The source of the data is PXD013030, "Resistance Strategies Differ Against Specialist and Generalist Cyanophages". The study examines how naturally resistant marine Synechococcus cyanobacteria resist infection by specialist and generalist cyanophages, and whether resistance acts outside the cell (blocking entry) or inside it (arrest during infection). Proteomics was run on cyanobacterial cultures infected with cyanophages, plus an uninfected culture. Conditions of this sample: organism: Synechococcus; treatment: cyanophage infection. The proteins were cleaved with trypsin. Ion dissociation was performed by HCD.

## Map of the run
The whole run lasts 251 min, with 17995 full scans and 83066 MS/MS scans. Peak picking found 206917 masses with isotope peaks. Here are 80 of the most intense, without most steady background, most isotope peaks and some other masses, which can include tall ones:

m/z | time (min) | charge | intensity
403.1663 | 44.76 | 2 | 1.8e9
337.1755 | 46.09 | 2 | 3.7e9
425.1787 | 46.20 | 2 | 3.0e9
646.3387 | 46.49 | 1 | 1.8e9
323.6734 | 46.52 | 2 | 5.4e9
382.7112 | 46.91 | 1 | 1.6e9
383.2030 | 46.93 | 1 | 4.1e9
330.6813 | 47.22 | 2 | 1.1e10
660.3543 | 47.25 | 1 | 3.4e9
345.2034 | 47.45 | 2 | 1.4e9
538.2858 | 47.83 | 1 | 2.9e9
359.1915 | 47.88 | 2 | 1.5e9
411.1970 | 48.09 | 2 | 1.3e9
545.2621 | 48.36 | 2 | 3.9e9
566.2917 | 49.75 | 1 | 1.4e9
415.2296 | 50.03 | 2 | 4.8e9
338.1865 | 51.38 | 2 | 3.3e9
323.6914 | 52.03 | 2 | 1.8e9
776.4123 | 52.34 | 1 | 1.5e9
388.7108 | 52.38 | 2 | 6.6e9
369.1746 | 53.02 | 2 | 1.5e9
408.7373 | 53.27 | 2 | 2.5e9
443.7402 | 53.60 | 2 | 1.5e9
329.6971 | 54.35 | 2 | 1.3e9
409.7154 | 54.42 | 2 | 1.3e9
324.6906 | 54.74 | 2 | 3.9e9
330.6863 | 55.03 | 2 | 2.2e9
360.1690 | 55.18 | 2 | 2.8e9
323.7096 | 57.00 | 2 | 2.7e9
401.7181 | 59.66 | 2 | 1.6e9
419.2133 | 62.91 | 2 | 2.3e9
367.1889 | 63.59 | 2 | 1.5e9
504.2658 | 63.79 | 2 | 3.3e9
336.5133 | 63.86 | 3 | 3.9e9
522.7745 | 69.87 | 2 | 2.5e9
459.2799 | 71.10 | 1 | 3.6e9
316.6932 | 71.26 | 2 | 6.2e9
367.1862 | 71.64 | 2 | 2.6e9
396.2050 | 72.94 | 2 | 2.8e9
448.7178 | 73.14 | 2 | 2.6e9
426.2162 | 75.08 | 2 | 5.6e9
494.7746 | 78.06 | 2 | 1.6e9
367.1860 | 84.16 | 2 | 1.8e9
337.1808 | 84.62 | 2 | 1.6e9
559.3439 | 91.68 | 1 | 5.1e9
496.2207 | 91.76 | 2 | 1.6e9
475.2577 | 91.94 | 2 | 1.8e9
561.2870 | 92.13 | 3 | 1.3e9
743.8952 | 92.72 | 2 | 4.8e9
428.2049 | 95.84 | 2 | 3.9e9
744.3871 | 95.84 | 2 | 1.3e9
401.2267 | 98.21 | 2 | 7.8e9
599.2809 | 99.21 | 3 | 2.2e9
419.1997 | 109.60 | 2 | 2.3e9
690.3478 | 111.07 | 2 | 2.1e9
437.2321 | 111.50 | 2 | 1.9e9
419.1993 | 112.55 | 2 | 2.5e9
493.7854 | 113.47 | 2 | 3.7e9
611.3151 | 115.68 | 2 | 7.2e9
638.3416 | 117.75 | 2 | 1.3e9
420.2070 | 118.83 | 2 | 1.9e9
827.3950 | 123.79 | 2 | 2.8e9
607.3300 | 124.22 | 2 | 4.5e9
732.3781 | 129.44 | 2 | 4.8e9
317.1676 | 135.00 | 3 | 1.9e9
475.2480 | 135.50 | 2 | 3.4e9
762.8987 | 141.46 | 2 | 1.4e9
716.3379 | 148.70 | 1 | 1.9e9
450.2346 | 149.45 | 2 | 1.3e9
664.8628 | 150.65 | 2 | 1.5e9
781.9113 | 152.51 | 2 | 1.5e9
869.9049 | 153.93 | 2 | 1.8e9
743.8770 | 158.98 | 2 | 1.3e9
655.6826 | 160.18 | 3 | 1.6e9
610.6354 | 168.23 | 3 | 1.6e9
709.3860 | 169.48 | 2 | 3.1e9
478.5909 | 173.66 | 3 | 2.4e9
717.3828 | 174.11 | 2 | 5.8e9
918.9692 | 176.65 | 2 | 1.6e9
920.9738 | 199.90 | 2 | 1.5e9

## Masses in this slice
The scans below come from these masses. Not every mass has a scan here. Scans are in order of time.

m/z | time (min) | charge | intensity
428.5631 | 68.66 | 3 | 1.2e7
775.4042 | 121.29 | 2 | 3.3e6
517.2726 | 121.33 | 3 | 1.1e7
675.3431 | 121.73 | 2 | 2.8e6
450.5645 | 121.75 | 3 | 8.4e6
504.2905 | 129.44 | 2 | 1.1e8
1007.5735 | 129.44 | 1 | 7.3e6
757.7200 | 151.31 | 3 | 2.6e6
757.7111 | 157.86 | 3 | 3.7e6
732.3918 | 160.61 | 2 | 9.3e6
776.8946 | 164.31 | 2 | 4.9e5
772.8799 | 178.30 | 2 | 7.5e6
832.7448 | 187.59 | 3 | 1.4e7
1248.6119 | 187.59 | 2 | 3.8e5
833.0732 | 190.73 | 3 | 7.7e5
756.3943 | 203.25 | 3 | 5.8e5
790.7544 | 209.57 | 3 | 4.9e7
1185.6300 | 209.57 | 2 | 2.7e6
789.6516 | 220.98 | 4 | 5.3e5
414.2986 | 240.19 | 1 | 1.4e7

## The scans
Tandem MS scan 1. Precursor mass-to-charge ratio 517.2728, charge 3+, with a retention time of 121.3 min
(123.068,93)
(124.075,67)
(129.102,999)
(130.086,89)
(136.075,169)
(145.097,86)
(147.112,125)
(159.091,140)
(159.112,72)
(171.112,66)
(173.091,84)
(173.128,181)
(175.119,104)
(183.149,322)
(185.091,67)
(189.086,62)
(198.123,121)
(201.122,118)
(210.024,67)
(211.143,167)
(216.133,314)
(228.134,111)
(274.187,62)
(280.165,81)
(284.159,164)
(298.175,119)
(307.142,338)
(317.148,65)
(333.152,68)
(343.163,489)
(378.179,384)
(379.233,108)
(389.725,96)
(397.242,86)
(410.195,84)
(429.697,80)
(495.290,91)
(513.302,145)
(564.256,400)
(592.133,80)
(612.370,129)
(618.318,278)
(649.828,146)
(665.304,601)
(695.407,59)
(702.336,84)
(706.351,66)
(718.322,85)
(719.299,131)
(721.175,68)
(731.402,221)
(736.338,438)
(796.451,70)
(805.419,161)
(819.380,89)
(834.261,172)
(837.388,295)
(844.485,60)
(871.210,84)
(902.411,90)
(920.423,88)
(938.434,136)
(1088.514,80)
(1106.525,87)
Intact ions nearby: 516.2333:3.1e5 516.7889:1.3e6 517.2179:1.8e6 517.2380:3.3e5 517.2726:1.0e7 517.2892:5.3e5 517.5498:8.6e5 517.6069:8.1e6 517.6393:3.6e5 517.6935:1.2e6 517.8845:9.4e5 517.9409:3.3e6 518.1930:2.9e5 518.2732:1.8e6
Possible peptides:
1) SKPISVTTATWAC[Carbamidomethyl]K: 0.99
Ions assigned: 147.112 [y1]; 307.142 [y2]; 378.179 [y3]; 564.256 [y4]; 665.304 [y5]; 333.152 [y5++]; 736.338 [y6]; 837.388 [y7]; 938.434 [y8]; 216.133 [b2]; 513.302 [b5]; 612.370 [b6]; 129.102 [y1-H2O]; 130.086 [y1-NH3]; 819.380 [y7-H2O]; 410.195 [y7-H2O++]; 920.423 [y8-H2O]; 1106.525 [y10-H2O]; 198.123 [b2-H2O]; 495.290 [b5-H2O]; 298.175 [b6-NH3++]; 695.407 [b7-H2O]; 796.451 [b8-H2O]; 145.097 [int. TA-CO]; 173.091 [int. TA]; 173.128 [int. IS-CO]; 183.149 [int. PI-CO]; 201.122 [int. IS]; 211.143 [int. PI]; 397.242 [int. PISV]; 159.091 [imm(W)]

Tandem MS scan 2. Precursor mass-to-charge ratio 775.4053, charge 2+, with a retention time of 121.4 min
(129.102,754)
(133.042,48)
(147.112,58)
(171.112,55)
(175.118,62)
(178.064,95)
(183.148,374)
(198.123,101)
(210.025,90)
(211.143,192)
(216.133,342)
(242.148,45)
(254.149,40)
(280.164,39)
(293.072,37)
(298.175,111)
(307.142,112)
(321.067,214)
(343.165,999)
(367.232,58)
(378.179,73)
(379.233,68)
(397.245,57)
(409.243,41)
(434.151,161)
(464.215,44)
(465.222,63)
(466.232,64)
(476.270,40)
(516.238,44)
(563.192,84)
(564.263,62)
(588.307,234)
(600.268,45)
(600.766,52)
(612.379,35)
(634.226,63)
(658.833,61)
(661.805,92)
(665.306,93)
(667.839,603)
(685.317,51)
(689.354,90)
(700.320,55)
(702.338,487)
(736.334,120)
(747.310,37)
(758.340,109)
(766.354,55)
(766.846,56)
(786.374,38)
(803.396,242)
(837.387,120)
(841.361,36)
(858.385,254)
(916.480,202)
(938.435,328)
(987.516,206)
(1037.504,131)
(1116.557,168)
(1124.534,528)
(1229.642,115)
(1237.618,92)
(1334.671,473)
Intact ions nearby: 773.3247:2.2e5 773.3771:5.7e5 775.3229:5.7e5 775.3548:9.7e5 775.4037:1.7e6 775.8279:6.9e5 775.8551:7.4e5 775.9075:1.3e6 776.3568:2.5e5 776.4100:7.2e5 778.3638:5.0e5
The same neutral mass as scan 1, at another charge and at about the same time. Shared peaks include that scan's b2, y1, y2, y3, y5, y6, y7 and y8.
Possible peptides:
1) SKPISVTTATWAC[Carbamidomethyl]K: 0.99
Ions assigned: 147.112 [y1]; 307.142 [y2]; 378.179 [y3]; 665.306 [y5]; 736.334 [y6]; 837.387 [y7]; 938.435 [y8]; 1037.504 [y9]; 1124.534 [y10]; 1237.618 [y11]; 1334.671 [y12]; 667.839 [y12++]; 216.133 [b2]; 129.102 [y1-H2O]; 658.833 [y12-H2O++]; 198.123 [b2-H2O]; 409.243 [b4-NH3]; 280.164 [int. PIS-H2O]; 298.175 [int. PIS]; 397.245 [int. PISV]; 133.042 [imm(C(cam))]

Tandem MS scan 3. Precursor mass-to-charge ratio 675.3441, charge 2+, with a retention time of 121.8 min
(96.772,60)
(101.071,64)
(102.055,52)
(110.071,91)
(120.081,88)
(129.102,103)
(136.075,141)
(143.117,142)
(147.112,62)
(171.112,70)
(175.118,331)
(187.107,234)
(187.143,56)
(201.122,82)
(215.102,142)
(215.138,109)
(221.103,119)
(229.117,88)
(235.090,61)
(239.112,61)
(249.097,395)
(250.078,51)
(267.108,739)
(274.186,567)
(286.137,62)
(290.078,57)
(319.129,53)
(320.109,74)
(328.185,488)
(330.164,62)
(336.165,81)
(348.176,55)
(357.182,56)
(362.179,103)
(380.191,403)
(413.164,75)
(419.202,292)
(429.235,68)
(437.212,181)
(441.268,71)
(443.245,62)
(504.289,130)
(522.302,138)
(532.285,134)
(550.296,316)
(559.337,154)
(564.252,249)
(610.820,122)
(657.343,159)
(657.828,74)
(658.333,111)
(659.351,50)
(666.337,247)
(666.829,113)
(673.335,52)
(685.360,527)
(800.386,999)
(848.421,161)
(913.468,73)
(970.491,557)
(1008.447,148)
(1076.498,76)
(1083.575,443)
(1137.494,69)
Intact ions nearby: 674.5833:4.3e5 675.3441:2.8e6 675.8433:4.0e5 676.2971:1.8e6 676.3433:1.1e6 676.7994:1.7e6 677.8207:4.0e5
Possible peptides:
1) EHLGLPNAEDVR: 0.99
Ions assigned: 175.118 [y1]; 274.186 [y2]; 800.386 [y7]; 913.468 [y8]; 970.491 [y9]; 1083.575 [y10]; 610.820 [y11++]; 267.108 [b2]; 380.191 [b3]; 437.212 [b4]; 550.296 [b5]; 1076.498 [b10]; 249.097 [b2-H2O]; 362.179 [b3-H2O]; 419.202 [b4-H2O]; 532.285 [b5-H2O]; 102.055 [a1]; 239.112 [a2]; 522.302 [a5]; 666.337 [precursor-H2O++]; 666.829 [precursor-NH3++]; 143.117 [int. LG-CO]; 171.112 [int. LG]; 110.071 [imm(H)]
Looks chimeric with: DVEC[Carbamidomethyl]YPGENLR/2 at m/z 676.30, with 215.102 [b2]; 685.360 [y6]; 848.421 [y7]; 1008.447 [y8]; 1137.494 [y9]

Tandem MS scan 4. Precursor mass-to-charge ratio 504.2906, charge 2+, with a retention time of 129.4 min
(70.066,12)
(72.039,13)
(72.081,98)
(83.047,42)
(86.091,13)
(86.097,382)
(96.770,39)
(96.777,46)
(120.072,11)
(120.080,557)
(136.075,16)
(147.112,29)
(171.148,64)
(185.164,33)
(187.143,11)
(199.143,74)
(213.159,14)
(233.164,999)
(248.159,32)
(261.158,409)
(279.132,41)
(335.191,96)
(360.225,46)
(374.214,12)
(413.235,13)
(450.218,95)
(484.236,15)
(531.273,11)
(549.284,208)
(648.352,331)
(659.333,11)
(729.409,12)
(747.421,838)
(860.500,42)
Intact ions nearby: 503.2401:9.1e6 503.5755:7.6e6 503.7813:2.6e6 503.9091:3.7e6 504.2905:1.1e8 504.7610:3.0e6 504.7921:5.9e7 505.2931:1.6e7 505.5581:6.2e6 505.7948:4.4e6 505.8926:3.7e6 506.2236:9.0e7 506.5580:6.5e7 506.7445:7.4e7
Possible peptides:
1) FIVVVDSTK: 0.99
Ions assigned: 147.112 [y1]; 248.159 [y2]; 335.191 [y3]; 450.218 [y4]; 549.284 [y5]; 648.352 [y6]; 747.421 [y7]; 374.214 [y7++]; 860.500 [y8]; 261.158 [b2]; 360.225 [b3]; 531.273 [y5-H2O]; 729.409 [y7-H2O]; 233.164 [a2]; 171.148 [int. VV-CO]; 185.164 [int. IV-CO]; 199.143 [int. VV]; 213.159 [int. IV]; 413.235 [int. VVVD]; 72.081 [imm(V)]; 86.097 [imm(L/I)]; 120.080 [imm(F)]

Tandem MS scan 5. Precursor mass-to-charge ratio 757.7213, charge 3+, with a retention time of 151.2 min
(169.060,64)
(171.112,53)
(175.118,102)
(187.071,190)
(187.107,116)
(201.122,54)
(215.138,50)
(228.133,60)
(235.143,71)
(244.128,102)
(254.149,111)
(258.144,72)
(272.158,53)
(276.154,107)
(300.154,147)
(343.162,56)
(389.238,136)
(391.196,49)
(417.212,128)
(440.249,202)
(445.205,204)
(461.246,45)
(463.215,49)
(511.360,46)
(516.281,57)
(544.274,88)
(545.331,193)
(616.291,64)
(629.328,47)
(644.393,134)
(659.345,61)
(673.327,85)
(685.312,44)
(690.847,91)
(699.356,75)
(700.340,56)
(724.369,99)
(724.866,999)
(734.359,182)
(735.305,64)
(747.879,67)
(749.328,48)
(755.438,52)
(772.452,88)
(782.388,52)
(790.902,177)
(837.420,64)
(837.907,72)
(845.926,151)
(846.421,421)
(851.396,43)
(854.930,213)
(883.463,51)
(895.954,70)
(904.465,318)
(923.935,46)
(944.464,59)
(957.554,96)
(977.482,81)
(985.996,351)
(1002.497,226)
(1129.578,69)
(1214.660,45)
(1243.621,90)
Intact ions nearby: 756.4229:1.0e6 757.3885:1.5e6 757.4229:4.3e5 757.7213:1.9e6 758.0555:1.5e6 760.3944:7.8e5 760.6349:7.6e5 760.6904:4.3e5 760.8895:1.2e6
Possible peptides:
1) EGIYVQLSHNGDGQQVGVIEK at M+1: 0.99
Ions assigned: 276.154 [y2]; 389.238 [y3]; 545.331 [y5]; 644.393 [y6]; 772.452 [y7]; 1129.578 [y11]; 1243.621 [y12]; 690.847 [y13++]; 734.359 [y14++]; 790.902 [y15++]; 854.930 [y16++]; 904.465 [y17++]; 985.996 [y18++]; 187.071 [b2]; 300.154 [b3]; 463.215 [b4]; 258.144 [y2-H2O]; 782.388 [y15-NH3++]; 845.926 [y16-H2O++]; 846.421 [y16-NH3++]; 895.954 [y17-NH3++]; 977.482 [y18-NH3++]; 169.060 [b2-H2O]; 445.205 [b4-H2O]; 544.274 [b5-H2O]; 272.158 [a3]; 171.112 [int. GI]; 201.122 [int. LS]; 228.133 [int. VQ]; 391.196 [int. YVQ]

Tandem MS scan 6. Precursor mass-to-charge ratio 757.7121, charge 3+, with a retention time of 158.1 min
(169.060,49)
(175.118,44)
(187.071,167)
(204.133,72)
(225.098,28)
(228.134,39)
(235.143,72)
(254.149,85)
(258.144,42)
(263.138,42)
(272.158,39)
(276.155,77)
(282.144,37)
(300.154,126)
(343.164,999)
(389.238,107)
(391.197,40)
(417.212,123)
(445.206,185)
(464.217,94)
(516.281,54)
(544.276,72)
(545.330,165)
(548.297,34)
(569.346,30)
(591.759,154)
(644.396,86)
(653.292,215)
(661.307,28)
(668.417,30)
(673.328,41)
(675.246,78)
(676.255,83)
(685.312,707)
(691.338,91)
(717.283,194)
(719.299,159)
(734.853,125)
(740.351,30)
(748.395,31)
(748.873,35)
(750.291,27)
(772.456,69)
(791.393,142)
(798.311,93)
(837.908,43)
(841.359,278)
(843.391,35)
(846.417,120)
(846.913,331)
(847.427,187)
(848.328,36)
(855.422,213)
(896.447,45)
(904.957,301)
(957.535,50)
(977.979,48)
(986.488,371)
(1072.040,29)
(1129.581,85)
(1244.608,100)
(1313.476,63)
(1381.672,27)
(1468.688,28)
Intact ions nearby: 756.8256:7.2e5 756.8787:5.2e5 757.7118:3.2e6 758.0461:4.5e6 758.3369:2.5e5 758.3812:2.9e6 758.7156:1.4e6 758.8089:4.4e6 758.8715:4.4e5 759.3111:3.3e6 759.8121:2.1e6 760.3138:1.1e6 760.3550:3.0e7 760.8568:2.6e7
Possible peptides:
1) EGIYVQLSHN[Deamidated]GDGQQVGVIEK: 0.99
Ions assigned: 276.155 [y2]; 389.238 [y3]; 545.330 [y5]; 644.396 [y6]; 772.456 [y7]; 957.535 [y9]; 1129.581 [y11]; 1244.608 [y12]; 1381.672 [y13]; 691.338 [y13++]; 1468.688 [y14]; 734.853 [y14++]; 791.393 [y15++]; 855.422 [y16++]; 904.957 [y17++]; 986.488 [y18++]; 187.071 [b2]; 300.154 [b3]; 258.144 [y2-H2O]; 846.417 [y16-H2O++]; 846.913 [y16-NH3++]; 896.447 [y17-NH3++]; 977.979 [y18-NH3++]; 169.060 [b2-H2O]; 282.144 [b3-H2O]; 445.206 [b4-H2O]; 544.276 [b5-H2O]; 272.158 [a3]; 225.098 [int. SH]; 228.134 [int. VQ]; 235.143 [int. YV-CO]; 263.138 [int. YV]; 391.197 [int. YVQ]

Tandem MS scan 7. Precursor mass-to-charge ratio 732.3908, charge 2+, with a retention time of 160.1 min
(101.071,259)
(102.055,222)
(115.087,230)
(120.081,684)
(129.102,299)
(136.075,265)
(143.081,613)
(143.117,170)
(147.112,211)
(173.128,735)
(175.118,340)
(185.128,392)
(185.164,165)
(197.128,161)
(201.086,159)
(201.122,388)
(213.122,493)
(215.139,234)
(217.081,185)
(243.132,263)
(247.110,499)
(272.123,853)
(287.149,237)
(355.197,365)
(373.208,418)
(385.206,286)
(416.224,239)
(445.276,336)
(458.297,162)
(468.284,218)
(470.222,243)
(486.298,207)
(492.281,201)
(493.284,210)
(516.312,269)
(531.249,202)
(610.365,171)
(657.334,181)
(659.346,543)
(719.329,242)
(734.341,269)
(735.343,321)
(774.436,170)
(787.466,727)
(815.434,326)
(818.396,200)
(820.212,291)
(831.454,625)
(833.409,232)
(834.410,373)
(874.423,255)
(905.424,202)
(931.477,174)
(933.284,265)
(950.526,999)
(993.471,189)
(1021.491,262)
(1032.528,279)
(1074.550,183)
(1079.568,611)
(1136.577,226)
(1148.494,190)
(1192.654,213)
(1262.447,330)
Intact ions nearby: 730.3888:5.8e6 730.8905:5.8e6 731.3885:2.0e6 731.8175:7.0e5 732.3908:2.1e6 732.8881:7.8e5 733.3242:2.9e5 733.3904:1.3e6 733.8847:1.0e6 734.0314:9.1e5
Possible peptides:
1) AAELEYGTLAGLQK: 0.99
Ions assigned: 147.112 [y1]; 445.276 [y4]; 516.312 [y5]; 787.466 [y8]; 950.526 [y9]; 1079.568 [y10]; 1192.654 [y11]; 143.081 [b2]; 272.123 [b3]; 385.206 [b4]; 129.102 [y1-H2O]; 115.087 [a2]; 101.071 [imm(Q)]; 102.055 [imm(E)]; 136.075 [imm(Y)]

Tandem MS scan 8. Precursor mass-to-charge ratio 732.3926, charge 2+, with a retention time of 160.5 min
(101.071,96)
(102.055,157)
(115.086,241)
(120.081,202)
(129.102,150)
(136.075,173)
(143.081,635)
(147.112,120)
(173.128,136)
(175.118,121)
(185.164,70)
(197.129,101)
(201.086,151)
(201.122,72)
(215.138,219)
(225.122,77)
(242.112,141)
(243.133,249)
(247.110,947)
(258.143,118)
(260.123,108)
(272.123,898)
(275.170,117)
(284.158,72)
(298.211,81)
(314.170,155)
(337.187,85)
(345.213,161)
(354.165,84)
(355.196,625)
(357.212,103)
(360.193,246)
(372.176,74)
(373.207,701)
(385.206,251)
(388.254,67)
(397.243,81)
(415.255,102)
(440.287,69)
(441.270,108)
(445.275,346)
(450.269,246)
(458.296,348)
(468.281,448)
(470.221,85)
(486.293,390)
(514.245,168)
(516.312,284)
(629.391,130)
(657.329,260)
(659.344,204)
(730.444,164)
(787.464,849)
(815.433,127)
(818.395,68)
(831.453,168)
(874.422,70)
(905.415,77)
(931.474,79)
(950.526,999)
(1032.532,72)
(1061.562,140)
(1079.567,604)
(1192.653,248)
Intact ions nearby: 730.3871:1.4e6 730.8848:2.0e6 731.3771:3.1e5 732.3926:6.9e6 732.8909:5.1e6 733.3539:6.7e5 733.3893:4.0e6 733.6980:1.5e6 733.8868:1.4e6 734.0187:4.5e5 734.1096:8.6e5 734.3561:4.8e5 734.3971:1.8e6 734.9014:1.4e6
The same precursor as scan 7 and at about the same time. Shared peaks include scan 7's b4, y1, y4, y5, y8, y9, y10 and y11.
Possible peptides:
1) AAELEYGTLAGLQK: 0.99
Ions assigned: 147.112 [y1]; 275.170 [y2]; 388.254 [y3]; 445.275 [y4]; 516.312 [y5]; 629.391 [y6]; 730.444 [y7]; 787.464 [y8]; 950.526 [y9]; 1079.567 [y10]; 1192.653 [y11]; 143.081 [b2]; 272.123 [b3]; 385.206 [b4]; 514.245 [b5]; 129.102 [y1-H2O]; 258.143 [y2-NH3]; 357.212 [y7-NH3++]; 1061.562 [y10-H2O]; 115.086 [a2]; 197.129 [int. TL-H2O]; 201.086 [int. AE]; 215.138 [int. TL]; 225.122 [int. EL-H2O]; 243.133 [int. EL]; 314.170 [int. AEL]; 354.165 [int. ELE-H2O]; 372.176 [int. ELE]; 101.071 [imm(Q)]; 102.055 [imm(E)]; 136.075 [imm(Y)]

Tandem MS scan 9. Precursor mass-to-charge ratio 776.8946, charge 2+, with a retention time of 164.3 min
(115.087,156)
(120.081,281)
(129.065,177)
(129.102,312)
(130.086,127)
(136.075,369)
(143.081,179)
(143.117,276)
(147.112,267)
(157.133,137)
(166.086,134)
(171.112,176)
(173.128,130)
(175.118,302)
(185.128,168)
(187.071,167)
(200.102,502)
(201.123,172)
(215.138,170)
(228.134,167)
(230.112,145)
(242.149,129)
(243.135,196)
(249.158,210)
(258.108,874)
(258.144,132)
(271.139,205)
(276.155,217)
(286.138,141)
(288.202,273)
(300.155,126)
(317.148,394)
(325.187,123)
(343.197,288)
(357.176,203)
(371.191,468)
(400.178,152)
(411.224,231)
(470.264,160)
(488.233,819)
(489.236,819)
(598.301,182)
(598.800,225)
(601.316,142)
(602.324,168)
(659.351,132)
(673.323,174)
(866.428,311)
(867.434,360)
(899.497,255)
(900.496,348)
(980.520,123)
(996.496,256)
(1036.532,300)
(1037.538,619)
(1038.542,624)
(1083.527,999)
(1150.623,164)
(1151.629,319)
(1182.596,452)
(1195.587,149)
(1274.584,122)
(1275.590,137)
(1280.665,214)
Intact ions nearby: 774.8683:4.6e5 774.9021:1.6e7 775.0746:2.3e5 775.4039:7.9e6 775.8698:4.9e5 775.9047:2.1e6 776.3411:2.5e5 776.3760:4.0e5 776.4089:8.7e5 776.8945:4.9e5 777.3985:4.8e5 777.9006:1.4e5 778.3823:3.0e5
Possible peptides:
1) AAGAELGITYLADER at M+3: 0.90
Ions assigned: 175.118 [y1]; 867.434 [y7]; 980.520 [y8]; 1037.538 [y9]; 1150.623 [y10]; 143.081 [b2]; 200.102 [b3]; 271.139 [b4]; 400.178 [b5]; 115.087 [a2]; 136.075 [imm(Y)]; 1038.542 [y9 13C]; 1151.629 [y10 13C]

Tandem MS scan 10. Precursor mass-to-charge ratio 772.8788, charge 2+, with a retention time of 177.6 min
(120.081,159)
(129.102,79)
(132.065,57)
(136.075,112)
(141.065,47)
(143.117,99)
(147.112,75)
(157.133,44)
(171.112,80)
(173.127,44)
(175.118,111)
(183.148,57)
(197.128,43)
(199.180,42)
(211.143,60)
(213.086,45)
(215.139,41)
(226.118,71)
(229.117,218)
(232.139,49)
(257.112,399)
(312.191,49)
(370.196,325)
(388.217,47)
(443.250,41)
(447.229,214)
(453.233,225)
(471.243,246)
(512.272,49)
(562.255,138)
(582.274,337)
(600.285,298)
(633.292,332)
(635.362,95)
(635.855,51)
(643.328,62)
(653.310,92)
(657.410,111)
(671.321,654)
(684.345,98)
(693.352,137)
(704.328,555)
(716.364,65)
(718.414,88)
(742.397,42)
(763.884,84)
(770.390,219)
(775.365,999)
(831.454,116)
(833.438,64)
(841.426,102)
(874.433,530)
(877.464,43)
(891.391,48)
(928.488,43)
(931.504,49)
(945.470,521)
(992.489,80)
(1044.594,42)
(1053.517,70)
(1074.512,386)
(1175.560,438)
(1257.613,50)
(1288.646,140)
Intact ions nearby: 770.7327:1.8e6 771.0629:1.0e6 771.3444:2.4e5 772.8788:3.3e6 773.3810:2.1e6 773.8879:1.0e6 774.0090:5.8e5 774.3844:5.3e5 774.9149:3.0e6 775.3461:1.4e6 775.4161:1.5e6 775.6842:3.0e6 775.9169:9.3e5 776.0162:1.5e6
Possible peptides:
1) GTQGFGYDPVFEVK at M+1: 0.70
2) something else: 0.30
Ions assigned: 147.112 [y1]; 718.414 [y6]; 833.438 [y7]; 1053.517 [y9]; 1257.613 [y11]; 129.102 [y1-H2O]; 141.065 [b2-H2O]; 120.081 [imm(F)]; 136.075 [imm(Y)]

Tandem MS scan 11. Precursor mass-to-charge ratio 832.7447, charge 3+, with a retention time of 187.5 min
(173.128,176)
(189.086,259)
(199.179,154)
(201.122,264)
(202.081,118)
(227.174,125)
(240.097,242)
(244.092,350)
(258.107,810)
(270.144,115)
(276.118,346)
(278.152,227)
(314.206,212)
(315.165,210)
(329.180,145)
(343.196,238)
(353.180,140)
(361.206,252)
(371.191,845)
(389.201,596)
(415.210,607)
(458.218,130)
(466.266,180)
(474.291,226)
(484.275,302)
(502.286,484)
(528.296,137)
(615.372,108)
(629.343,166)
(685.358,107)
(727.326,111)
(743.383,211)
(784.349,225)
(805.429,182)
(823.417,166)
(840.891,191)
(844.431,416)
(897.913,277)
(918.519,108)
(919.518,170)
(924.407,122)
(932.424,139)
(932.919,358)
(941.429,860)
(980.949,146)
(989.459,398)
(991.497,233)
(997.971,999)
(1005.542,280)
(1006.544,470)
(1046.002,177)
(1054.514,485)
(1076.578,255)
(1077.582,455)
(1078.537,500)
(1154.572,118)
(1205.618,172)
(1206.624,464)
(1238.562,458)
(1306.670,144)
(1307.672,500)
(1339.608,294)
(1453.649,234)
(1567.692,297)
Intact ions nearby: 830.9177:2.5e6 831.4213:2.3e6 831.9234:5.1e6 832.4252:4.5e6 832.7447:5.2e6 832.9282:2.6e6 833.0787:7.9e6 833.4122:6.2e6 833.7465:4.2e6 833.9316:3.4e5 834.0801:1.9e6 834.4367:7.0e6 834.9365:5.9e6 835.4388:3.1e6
Possible peptides:
1) TSSLIISNLNNTC[Carbamidomethyl]SFTNTIHMK: 0.99
Ions assigned: 278.152 [y2]; 415.210 [y3]; 528.296 [y4]; 629.343 [y5]; 743.383 [y6]; 844.431 [y7]; 991.497 [y8]; 1078.537 [y9]; 1238.562 [y10]; 1339.608 [y11]; 1453.649 [y12]; 727.326 [y12++]; 1567.692 [y13]; 784.349 [y13++]; 840.891 [y14++]; 897.913 [y15++]; 941.429 [y16++]; 997.971 [y17++]; 1054.514 [y18++]; 1154.572 [y20++]; 189.086 [b2]; 276.118 [b3]; 389.201 [b4]; 502.286 [b5]; 615.372 [b6]; 932.424 [y16-H2O++]; 932.919 [y16-NH3++]; 989.459 [y17-NH3++]; 1046.002 [y18-NH3++]; 258.107 [b3-H2O]; 371.191 [b4-H2O]; 484.275 [b5-H2O]; 361.206 [a4]; 474.291 [a5]; 173.128 [int. SL-CO]; 199.179 [int. LI-CO]; 201.122 [int. SL]; 202.081 [int. SN]; 227.174 [int. LI]; 314.206 [int. SLI]; 315.165 [int. ISN]; 329.180 [int. NTI]

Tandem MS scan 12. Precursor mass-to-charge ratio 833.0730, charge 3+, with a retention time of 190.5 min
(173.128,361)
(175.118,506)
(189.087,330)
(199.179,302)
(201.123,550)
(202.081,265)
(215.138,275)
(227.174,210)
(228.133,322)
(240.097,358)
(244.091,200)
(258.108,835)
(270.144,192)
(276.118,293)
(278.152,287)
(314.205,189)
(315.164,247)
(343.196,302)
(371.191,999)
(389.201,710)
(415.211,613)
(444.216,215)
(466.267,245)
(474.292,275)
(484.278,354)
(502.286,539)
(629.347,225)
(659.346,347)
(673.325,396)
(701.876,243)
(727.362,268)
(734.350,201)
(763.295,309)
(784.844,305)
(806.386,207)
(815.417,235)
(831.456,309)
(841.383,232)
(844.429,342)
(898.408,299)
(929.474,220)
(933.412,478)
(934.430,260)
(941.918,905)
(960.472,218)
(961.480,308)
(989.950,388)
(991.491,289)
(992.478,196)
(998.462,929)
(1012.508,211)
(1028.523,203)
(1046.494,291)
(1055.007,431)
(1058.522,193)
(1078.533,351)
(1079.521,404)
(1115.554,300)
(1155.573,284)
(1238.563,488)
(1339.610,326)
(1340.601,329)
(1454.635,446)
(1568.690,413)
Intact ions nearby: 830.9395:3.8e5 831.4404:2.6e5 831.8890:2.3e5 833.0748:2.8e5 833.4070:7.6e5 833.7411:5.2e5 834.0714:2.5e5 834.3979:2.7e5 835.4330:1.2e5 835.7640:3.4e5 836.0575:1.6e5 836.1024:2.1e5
Against scan 11, the neutral mass is about 0.98 Da heavier. Shared peaks include that scan's y2, y3, y5, y7, y8, y9, y10 and y11. Moved by the same mass, divided by the ion's charge: that scan's y12 to 1454.635, y13 to 1568.690, y13++ to 784.844, y14++ to 841.383, y15++ to 898.408.
Possible peptides:
1) TSSLIISNLNN[Deamidated]TC[Carbamidomethyl]SFTNTIHMK: 0.85
2) TSSLIISNLN[Deamidated]NTC[Carbamidomethyl]SFTNTIHMK: 0.15
These differ only in where the modification sits.
Ions assigned (top candidate): 278.152 [y2]; 415.211 [y3]; 629.347 [y5]; 844.429 [y7]; 991.491 [y8]; 1078.533 [y9]; 1238.563 [y10]; 1339.610 [y11]; 1454.635 [y12]; 1568.690 [y13]; 784.844 [y13++]; 841.383 [y14++]; 898.408 [y15++]; 941.918 [y16++]; 998.462 [y17++]; 1055.007 [y18++]; 189.087 [b2]; 276.118 [b3]; 389.201 [b4]; 502.286 [b5]; 933.412 [y16-NH3++]; 989.950 [y17-NH3++]; 1046.494 [y18-NH3++]; 258.108 [b3-H2O]; 371.191 [b4-H2O]; 484.278 [b5-H2O]; 474.292 [a5]; 173.128 [int. SL-CO]; 199.179 [int. LI-CO]; 201.123 [int. SL]; 202.081 [int. SN]; 215.138 [int. TI]; 227.174 [int. LI]; 228.133 [int. NL]; 314.205 [int. SLI]; 315.164 [int. ISN]

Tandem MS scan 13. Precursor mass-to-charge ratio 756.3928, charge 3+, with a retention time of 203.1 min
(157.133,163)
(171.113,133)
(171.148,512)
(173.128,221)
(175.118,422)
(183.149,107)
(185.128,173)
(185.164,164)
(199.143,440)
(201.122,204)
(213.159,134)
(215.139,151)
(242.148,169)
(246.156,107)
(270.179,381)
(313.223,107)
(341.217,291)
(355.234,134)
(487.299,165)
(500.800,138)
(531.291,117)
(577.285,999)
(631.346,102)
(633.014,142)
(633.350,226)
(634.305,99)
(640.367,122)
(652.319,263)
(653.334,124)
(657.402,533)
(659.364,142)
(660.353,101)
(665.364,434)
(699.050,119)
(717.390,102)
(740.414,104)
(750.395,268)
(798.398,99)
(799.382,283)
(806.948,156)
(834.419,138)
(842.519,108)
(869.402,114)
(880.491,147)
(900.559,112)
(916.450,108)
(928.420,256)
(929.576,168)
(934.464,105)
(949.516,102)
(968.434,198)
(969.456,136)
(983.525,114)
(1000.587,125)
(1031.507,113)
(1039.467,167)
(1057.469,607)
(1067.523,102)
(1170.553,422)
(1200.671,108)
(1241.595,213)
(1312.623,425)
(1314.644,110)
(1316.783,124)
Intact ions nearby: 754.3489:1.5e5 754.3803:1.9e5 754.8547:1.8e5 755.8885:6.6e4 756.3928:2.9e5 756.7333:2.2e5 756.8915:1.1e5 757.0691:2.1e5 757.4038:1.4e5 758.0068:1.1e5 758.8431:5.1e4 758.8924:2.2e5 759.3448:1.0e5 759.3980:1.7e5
Possible peptides:
1) GDTPHFDVVVAEASK[Carbamidomethyl]GIAAVAR: 0.90
Ions assigned: 175.118 [y1]; 246.156 [y2]; 487.299 [y5]; 657.402 [y7]; 842.519 [y8]; 1000.587 [y10]; 500.800 [y10++]; 1200.671 [y12]; 806.948 [y16++]; 880.491 [y17++]; 665.364 [y19+++]; 699.050 [y20+++]; 968.434 [b9]; 1067.523 [b10]; 634.305 [b12++]; 834.419 [b16++]; 640.367 [y7-NH3]; 750.395 [precursor-H2O+++]; 242.148 [int. GIA]; 270.179 [int. VVA]; 355.234 [int. IAAV]

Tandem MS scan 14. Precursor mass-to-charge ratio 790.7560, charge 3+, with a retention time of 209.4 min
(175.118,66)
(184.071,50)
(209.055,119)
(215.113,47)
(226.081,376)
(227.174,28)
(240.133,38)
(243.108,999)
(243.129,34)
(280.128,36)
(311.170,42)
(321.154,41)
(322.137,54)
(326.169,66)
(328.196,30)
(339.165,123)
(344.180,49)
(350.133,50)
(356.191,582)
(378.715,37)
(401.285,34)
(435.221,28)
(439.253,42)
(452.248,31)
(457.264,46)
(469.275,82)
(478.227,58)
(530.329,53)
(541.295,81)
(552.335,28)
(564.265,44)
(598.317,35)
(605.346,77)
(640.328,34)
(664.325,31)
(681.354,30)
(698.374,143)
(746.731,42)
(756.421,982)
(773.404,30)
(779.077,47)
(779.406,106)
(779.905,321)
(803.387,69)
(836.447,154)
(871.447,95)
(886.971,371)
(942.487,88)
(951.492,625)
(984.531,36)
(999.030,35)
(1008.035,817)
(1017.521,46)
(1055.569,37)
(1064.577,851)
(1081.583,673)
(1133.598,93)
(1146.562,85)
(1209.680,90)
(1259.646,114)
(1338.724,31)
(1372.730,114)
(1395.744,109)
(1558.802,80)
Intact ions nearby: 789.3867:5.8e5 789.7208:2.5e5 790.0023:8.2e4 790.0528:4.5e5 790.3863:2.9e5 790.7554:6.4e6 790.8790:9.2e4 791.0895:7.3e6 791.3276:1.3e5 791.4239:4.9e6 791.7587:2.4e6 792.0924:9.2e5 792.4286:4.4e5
Possible peptides:
1) NQLLETIYGEKPLDPEEIIR: 0.99
Ions assigned: 175.118 [y1]; 401.285 [y3]; 530.329 [y4]; 756.421 [y6]; 378.715 [y6++]; 871.447 [y7]; 984.531 [y8]; 1081.583 [y9]; 541.295 [y9++]; 1209.680 [y10]; 605.346 [y10++]; 1338.724 [y11]; 1395.744 [y12]; 698.374 [y12++]; 1558.802 [y13]; 779.905 [y13++]; 836.447 [y14++]; 886.971 [y15++]; 951.492 [y16++]; 1008.035 [y17++]; 1064.577 [y18++]; 243.108 [b2]; 356.191 [b3]; 469.275 [b4]; 598.317 [b5]; 942.487 [y16-H2O++]; 999.030 [y17-H2O++]; 1055.569 [y18-H2O++]; 226.081 [b2-NH3]; 339.165 [b3-NH3]; 452.248 [b4-NH3]; 681.354 [b6-H2O]; 215.113 [a2]; 328.196 [a3]; 227.174 [int. LL]; 326.169 [int. PLD]; 344.180 [int. LET]; 350.133 [int. YGE]; 435.221 [int. TIYG]; 457.264 [int. LLET]; 478.227 [int. YGEK]

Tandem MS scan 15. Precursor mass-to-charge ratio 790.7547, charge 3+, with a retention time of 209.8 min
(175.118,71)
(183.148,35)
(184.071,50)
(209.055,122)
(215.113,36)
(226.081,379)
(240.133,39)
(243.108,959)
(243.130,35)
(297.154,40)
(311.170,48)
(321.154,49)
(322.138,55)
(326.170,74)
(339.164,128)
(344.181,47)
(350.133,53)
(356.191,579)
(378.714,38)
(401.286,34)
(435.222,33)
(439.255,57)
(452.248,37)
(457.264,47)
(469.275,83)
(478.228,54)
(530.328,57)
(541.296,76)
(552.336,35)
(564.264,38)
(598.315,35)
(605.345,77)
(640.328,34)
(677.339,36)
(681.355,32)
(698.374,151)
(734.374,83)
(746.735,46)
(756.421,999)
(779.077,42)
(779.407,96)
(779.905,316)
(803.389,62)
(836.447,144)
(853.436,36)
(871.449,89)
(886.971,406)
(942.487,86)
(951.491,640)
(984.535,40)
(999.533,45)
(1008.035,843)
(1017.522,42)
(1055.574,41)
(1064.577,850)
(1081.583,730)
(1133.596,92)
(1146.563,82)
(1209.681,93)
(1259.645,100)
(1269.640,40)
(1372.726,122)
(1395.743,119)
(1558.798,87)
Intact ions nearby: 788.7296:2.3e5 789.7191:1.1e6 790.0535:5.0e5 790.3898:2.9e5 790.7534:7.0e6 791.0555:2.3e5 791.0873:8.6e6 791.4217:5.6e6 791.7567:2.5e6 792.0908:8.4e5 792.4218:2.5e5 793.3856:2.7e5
The same precursor as scan 14 and at about the same time. Recurring here: scan 14's y12++, y13, y13++, y14++, y15++, y16++, y17++ and y18++.
Possible peptides:
1) NQLLETIYGEKPLDPEEIIR: 0.99
Ions assigned: 175.118 [y1]; 401.286 [y3]; 530.328 [y4]; 756.421 [y6]; 378.714 [y6++]; 871.449 [y7]; 984.535 [y8]; 1081.583 [y9]; 541.296 [y9++]; 1209.681 [y10]; 605.345 [y10++]; 1395.743 [y12]; 698.374 [y12++]; 1558.798 [y13]; 779.905 [y13++]; 836.447 [y14++]; 886.971 [y15++]; 951.491 [y16++]; 1008.035 [y17++]; 1064.577 [y18++]; 243.108 [b2]; 356.191 [b3]; 469.275 [b4]; 598.315 [b5]; 853.436 [y7-H2O]; 942.487 [y16-H2O++]; 1055.574 [y18-H2O++]; 226.081 [b2-NH3]; 339.164 [b3-NH3]; 452.248 [b4-NH3]; 681.355 [b6-H2O]; 215.113 [a2]; 326.170 [int. PLD]; 344.181 [int. LET]; 350.133 [int. YGE]; 435.222 [int. TIYG]; 457.264 [int. LLET]; 478.228 [int. YGEK]

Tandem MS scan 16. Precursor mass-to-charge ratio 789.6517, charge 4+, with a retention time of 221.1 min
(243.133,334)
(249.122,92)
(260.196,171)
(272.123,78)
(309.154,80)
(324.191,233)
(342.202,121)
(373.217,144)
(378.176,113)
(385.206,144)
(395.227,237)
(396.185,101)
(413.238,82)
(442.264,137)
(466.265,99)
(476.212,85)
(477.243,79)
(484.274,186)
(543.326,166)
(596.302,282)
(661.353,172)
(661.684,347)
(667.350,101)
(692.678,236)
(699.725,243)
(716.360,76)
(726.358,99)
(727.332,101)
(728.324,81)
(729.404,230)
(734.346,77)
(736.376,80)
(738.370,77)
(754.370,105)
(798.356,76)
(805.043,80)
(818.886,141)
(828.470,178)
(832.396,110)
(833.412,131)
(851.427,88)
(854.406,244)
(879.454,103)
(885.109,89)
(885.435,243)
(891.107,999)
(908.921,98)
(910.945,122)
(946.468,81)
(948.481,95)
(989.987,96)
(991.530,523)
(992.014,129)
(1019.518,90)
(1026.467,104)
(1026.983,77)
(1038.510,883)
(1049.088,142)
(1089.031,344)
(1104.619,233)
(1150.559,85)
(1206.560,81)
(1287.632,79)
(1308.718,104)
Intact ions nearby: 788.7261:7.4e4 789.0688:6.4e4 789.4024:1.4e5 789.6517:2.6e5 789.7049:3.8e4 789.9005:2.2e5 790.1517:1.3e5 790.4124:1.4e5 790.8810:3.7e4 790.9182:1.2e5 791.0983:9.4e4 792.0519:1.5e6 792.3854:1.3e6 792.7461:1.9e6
Possible peptides:
1) ELVAAPPNSVTPSALAESAAQMAHEHGLDLK at M+1: 0.99
Ions assigned: 260.196 [y2]; 948.481 [y8]; 1019.518 [y9]; 1150.559 [y10]; 754.370 [y14++]; 818.886 [y15++]; 854.406 [y16++]; 910.945 [y17++]; 946.468 [y18++]; 989.987 [y19++]; 1038.510 [y20++]; 692.678 [y20+++]; 1089.031 [y21++]; 726.358 [y21+++]; 1287.632 [y25++]; 891.107 [y26+++]; 243.133 [b2]; 342.202 [b3]; 413.238 [b4]; 484.274 [b5]; 879.454 [b9]; 324.191 [b3-H2O]; 395.227 [b4-H2O]; 466.265 [b5-H2O]; 309.154 [int. PPN]; 385.206 [int. SVTP]; 396.185 [int. PPNS]; 596.302 [int. PPNSVT]

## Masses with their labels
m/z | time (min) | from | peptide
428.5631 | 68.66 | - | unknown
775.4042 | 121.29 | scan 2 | SKPISVTTATWAC[Carbamidomethyl]K
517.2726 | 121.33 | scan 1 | SKPISVTTATWAC[Carbamidomethyl]K
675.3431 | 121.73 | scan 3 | EHLGLPNAEDVR
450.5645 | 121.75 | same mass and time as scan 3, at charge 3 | EHLGLPNAEDVR
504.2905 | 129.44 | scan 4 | FIVVVDSTK
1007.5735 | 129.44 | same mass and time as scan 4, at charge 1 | FIVVVDSTK
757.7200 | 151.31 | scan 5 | EGIYVQLSHNGDGQQVGVIEK at M+1
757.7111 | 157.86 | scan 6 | EGIYVQLSHN[Deamidated]GDGQQVGVIEK
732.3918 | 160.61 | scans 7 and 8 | AAELEYGTLAGLQK
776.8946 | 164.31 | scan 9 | AAGAELGITYLADER at M+3
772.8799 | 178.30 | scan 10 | GTQGFGYDPVFEVK at M+1 (uncertain)
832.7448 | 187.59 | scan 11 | TSSLIISNLNNTC[Carbamidomethyl]SFTNTIHMK
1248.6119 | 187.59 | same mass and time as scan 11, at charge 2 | TSSLIISNLNNTC[Carbamidomethyl]SFTNTIHMK
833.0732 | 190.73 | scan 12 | TSSLIISNLNN[Deamidated]TC[Carbamidomethyl]SFTNTIHMK (site uncertain)
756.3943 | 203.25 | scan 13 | GDTPHFDVVVAEASK[Carbamidomethyl]GIAAVAR
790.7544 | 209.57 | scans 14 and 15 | NQLLETIYGEKPLDPEEIIR
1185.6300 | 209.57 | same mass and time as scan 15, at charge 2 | NQLLETIYGEKPLDPEEIIR
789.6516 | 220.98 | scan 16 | ELVAAPPNSVTPSALAESAAQMAHEHGLDLK at M+1
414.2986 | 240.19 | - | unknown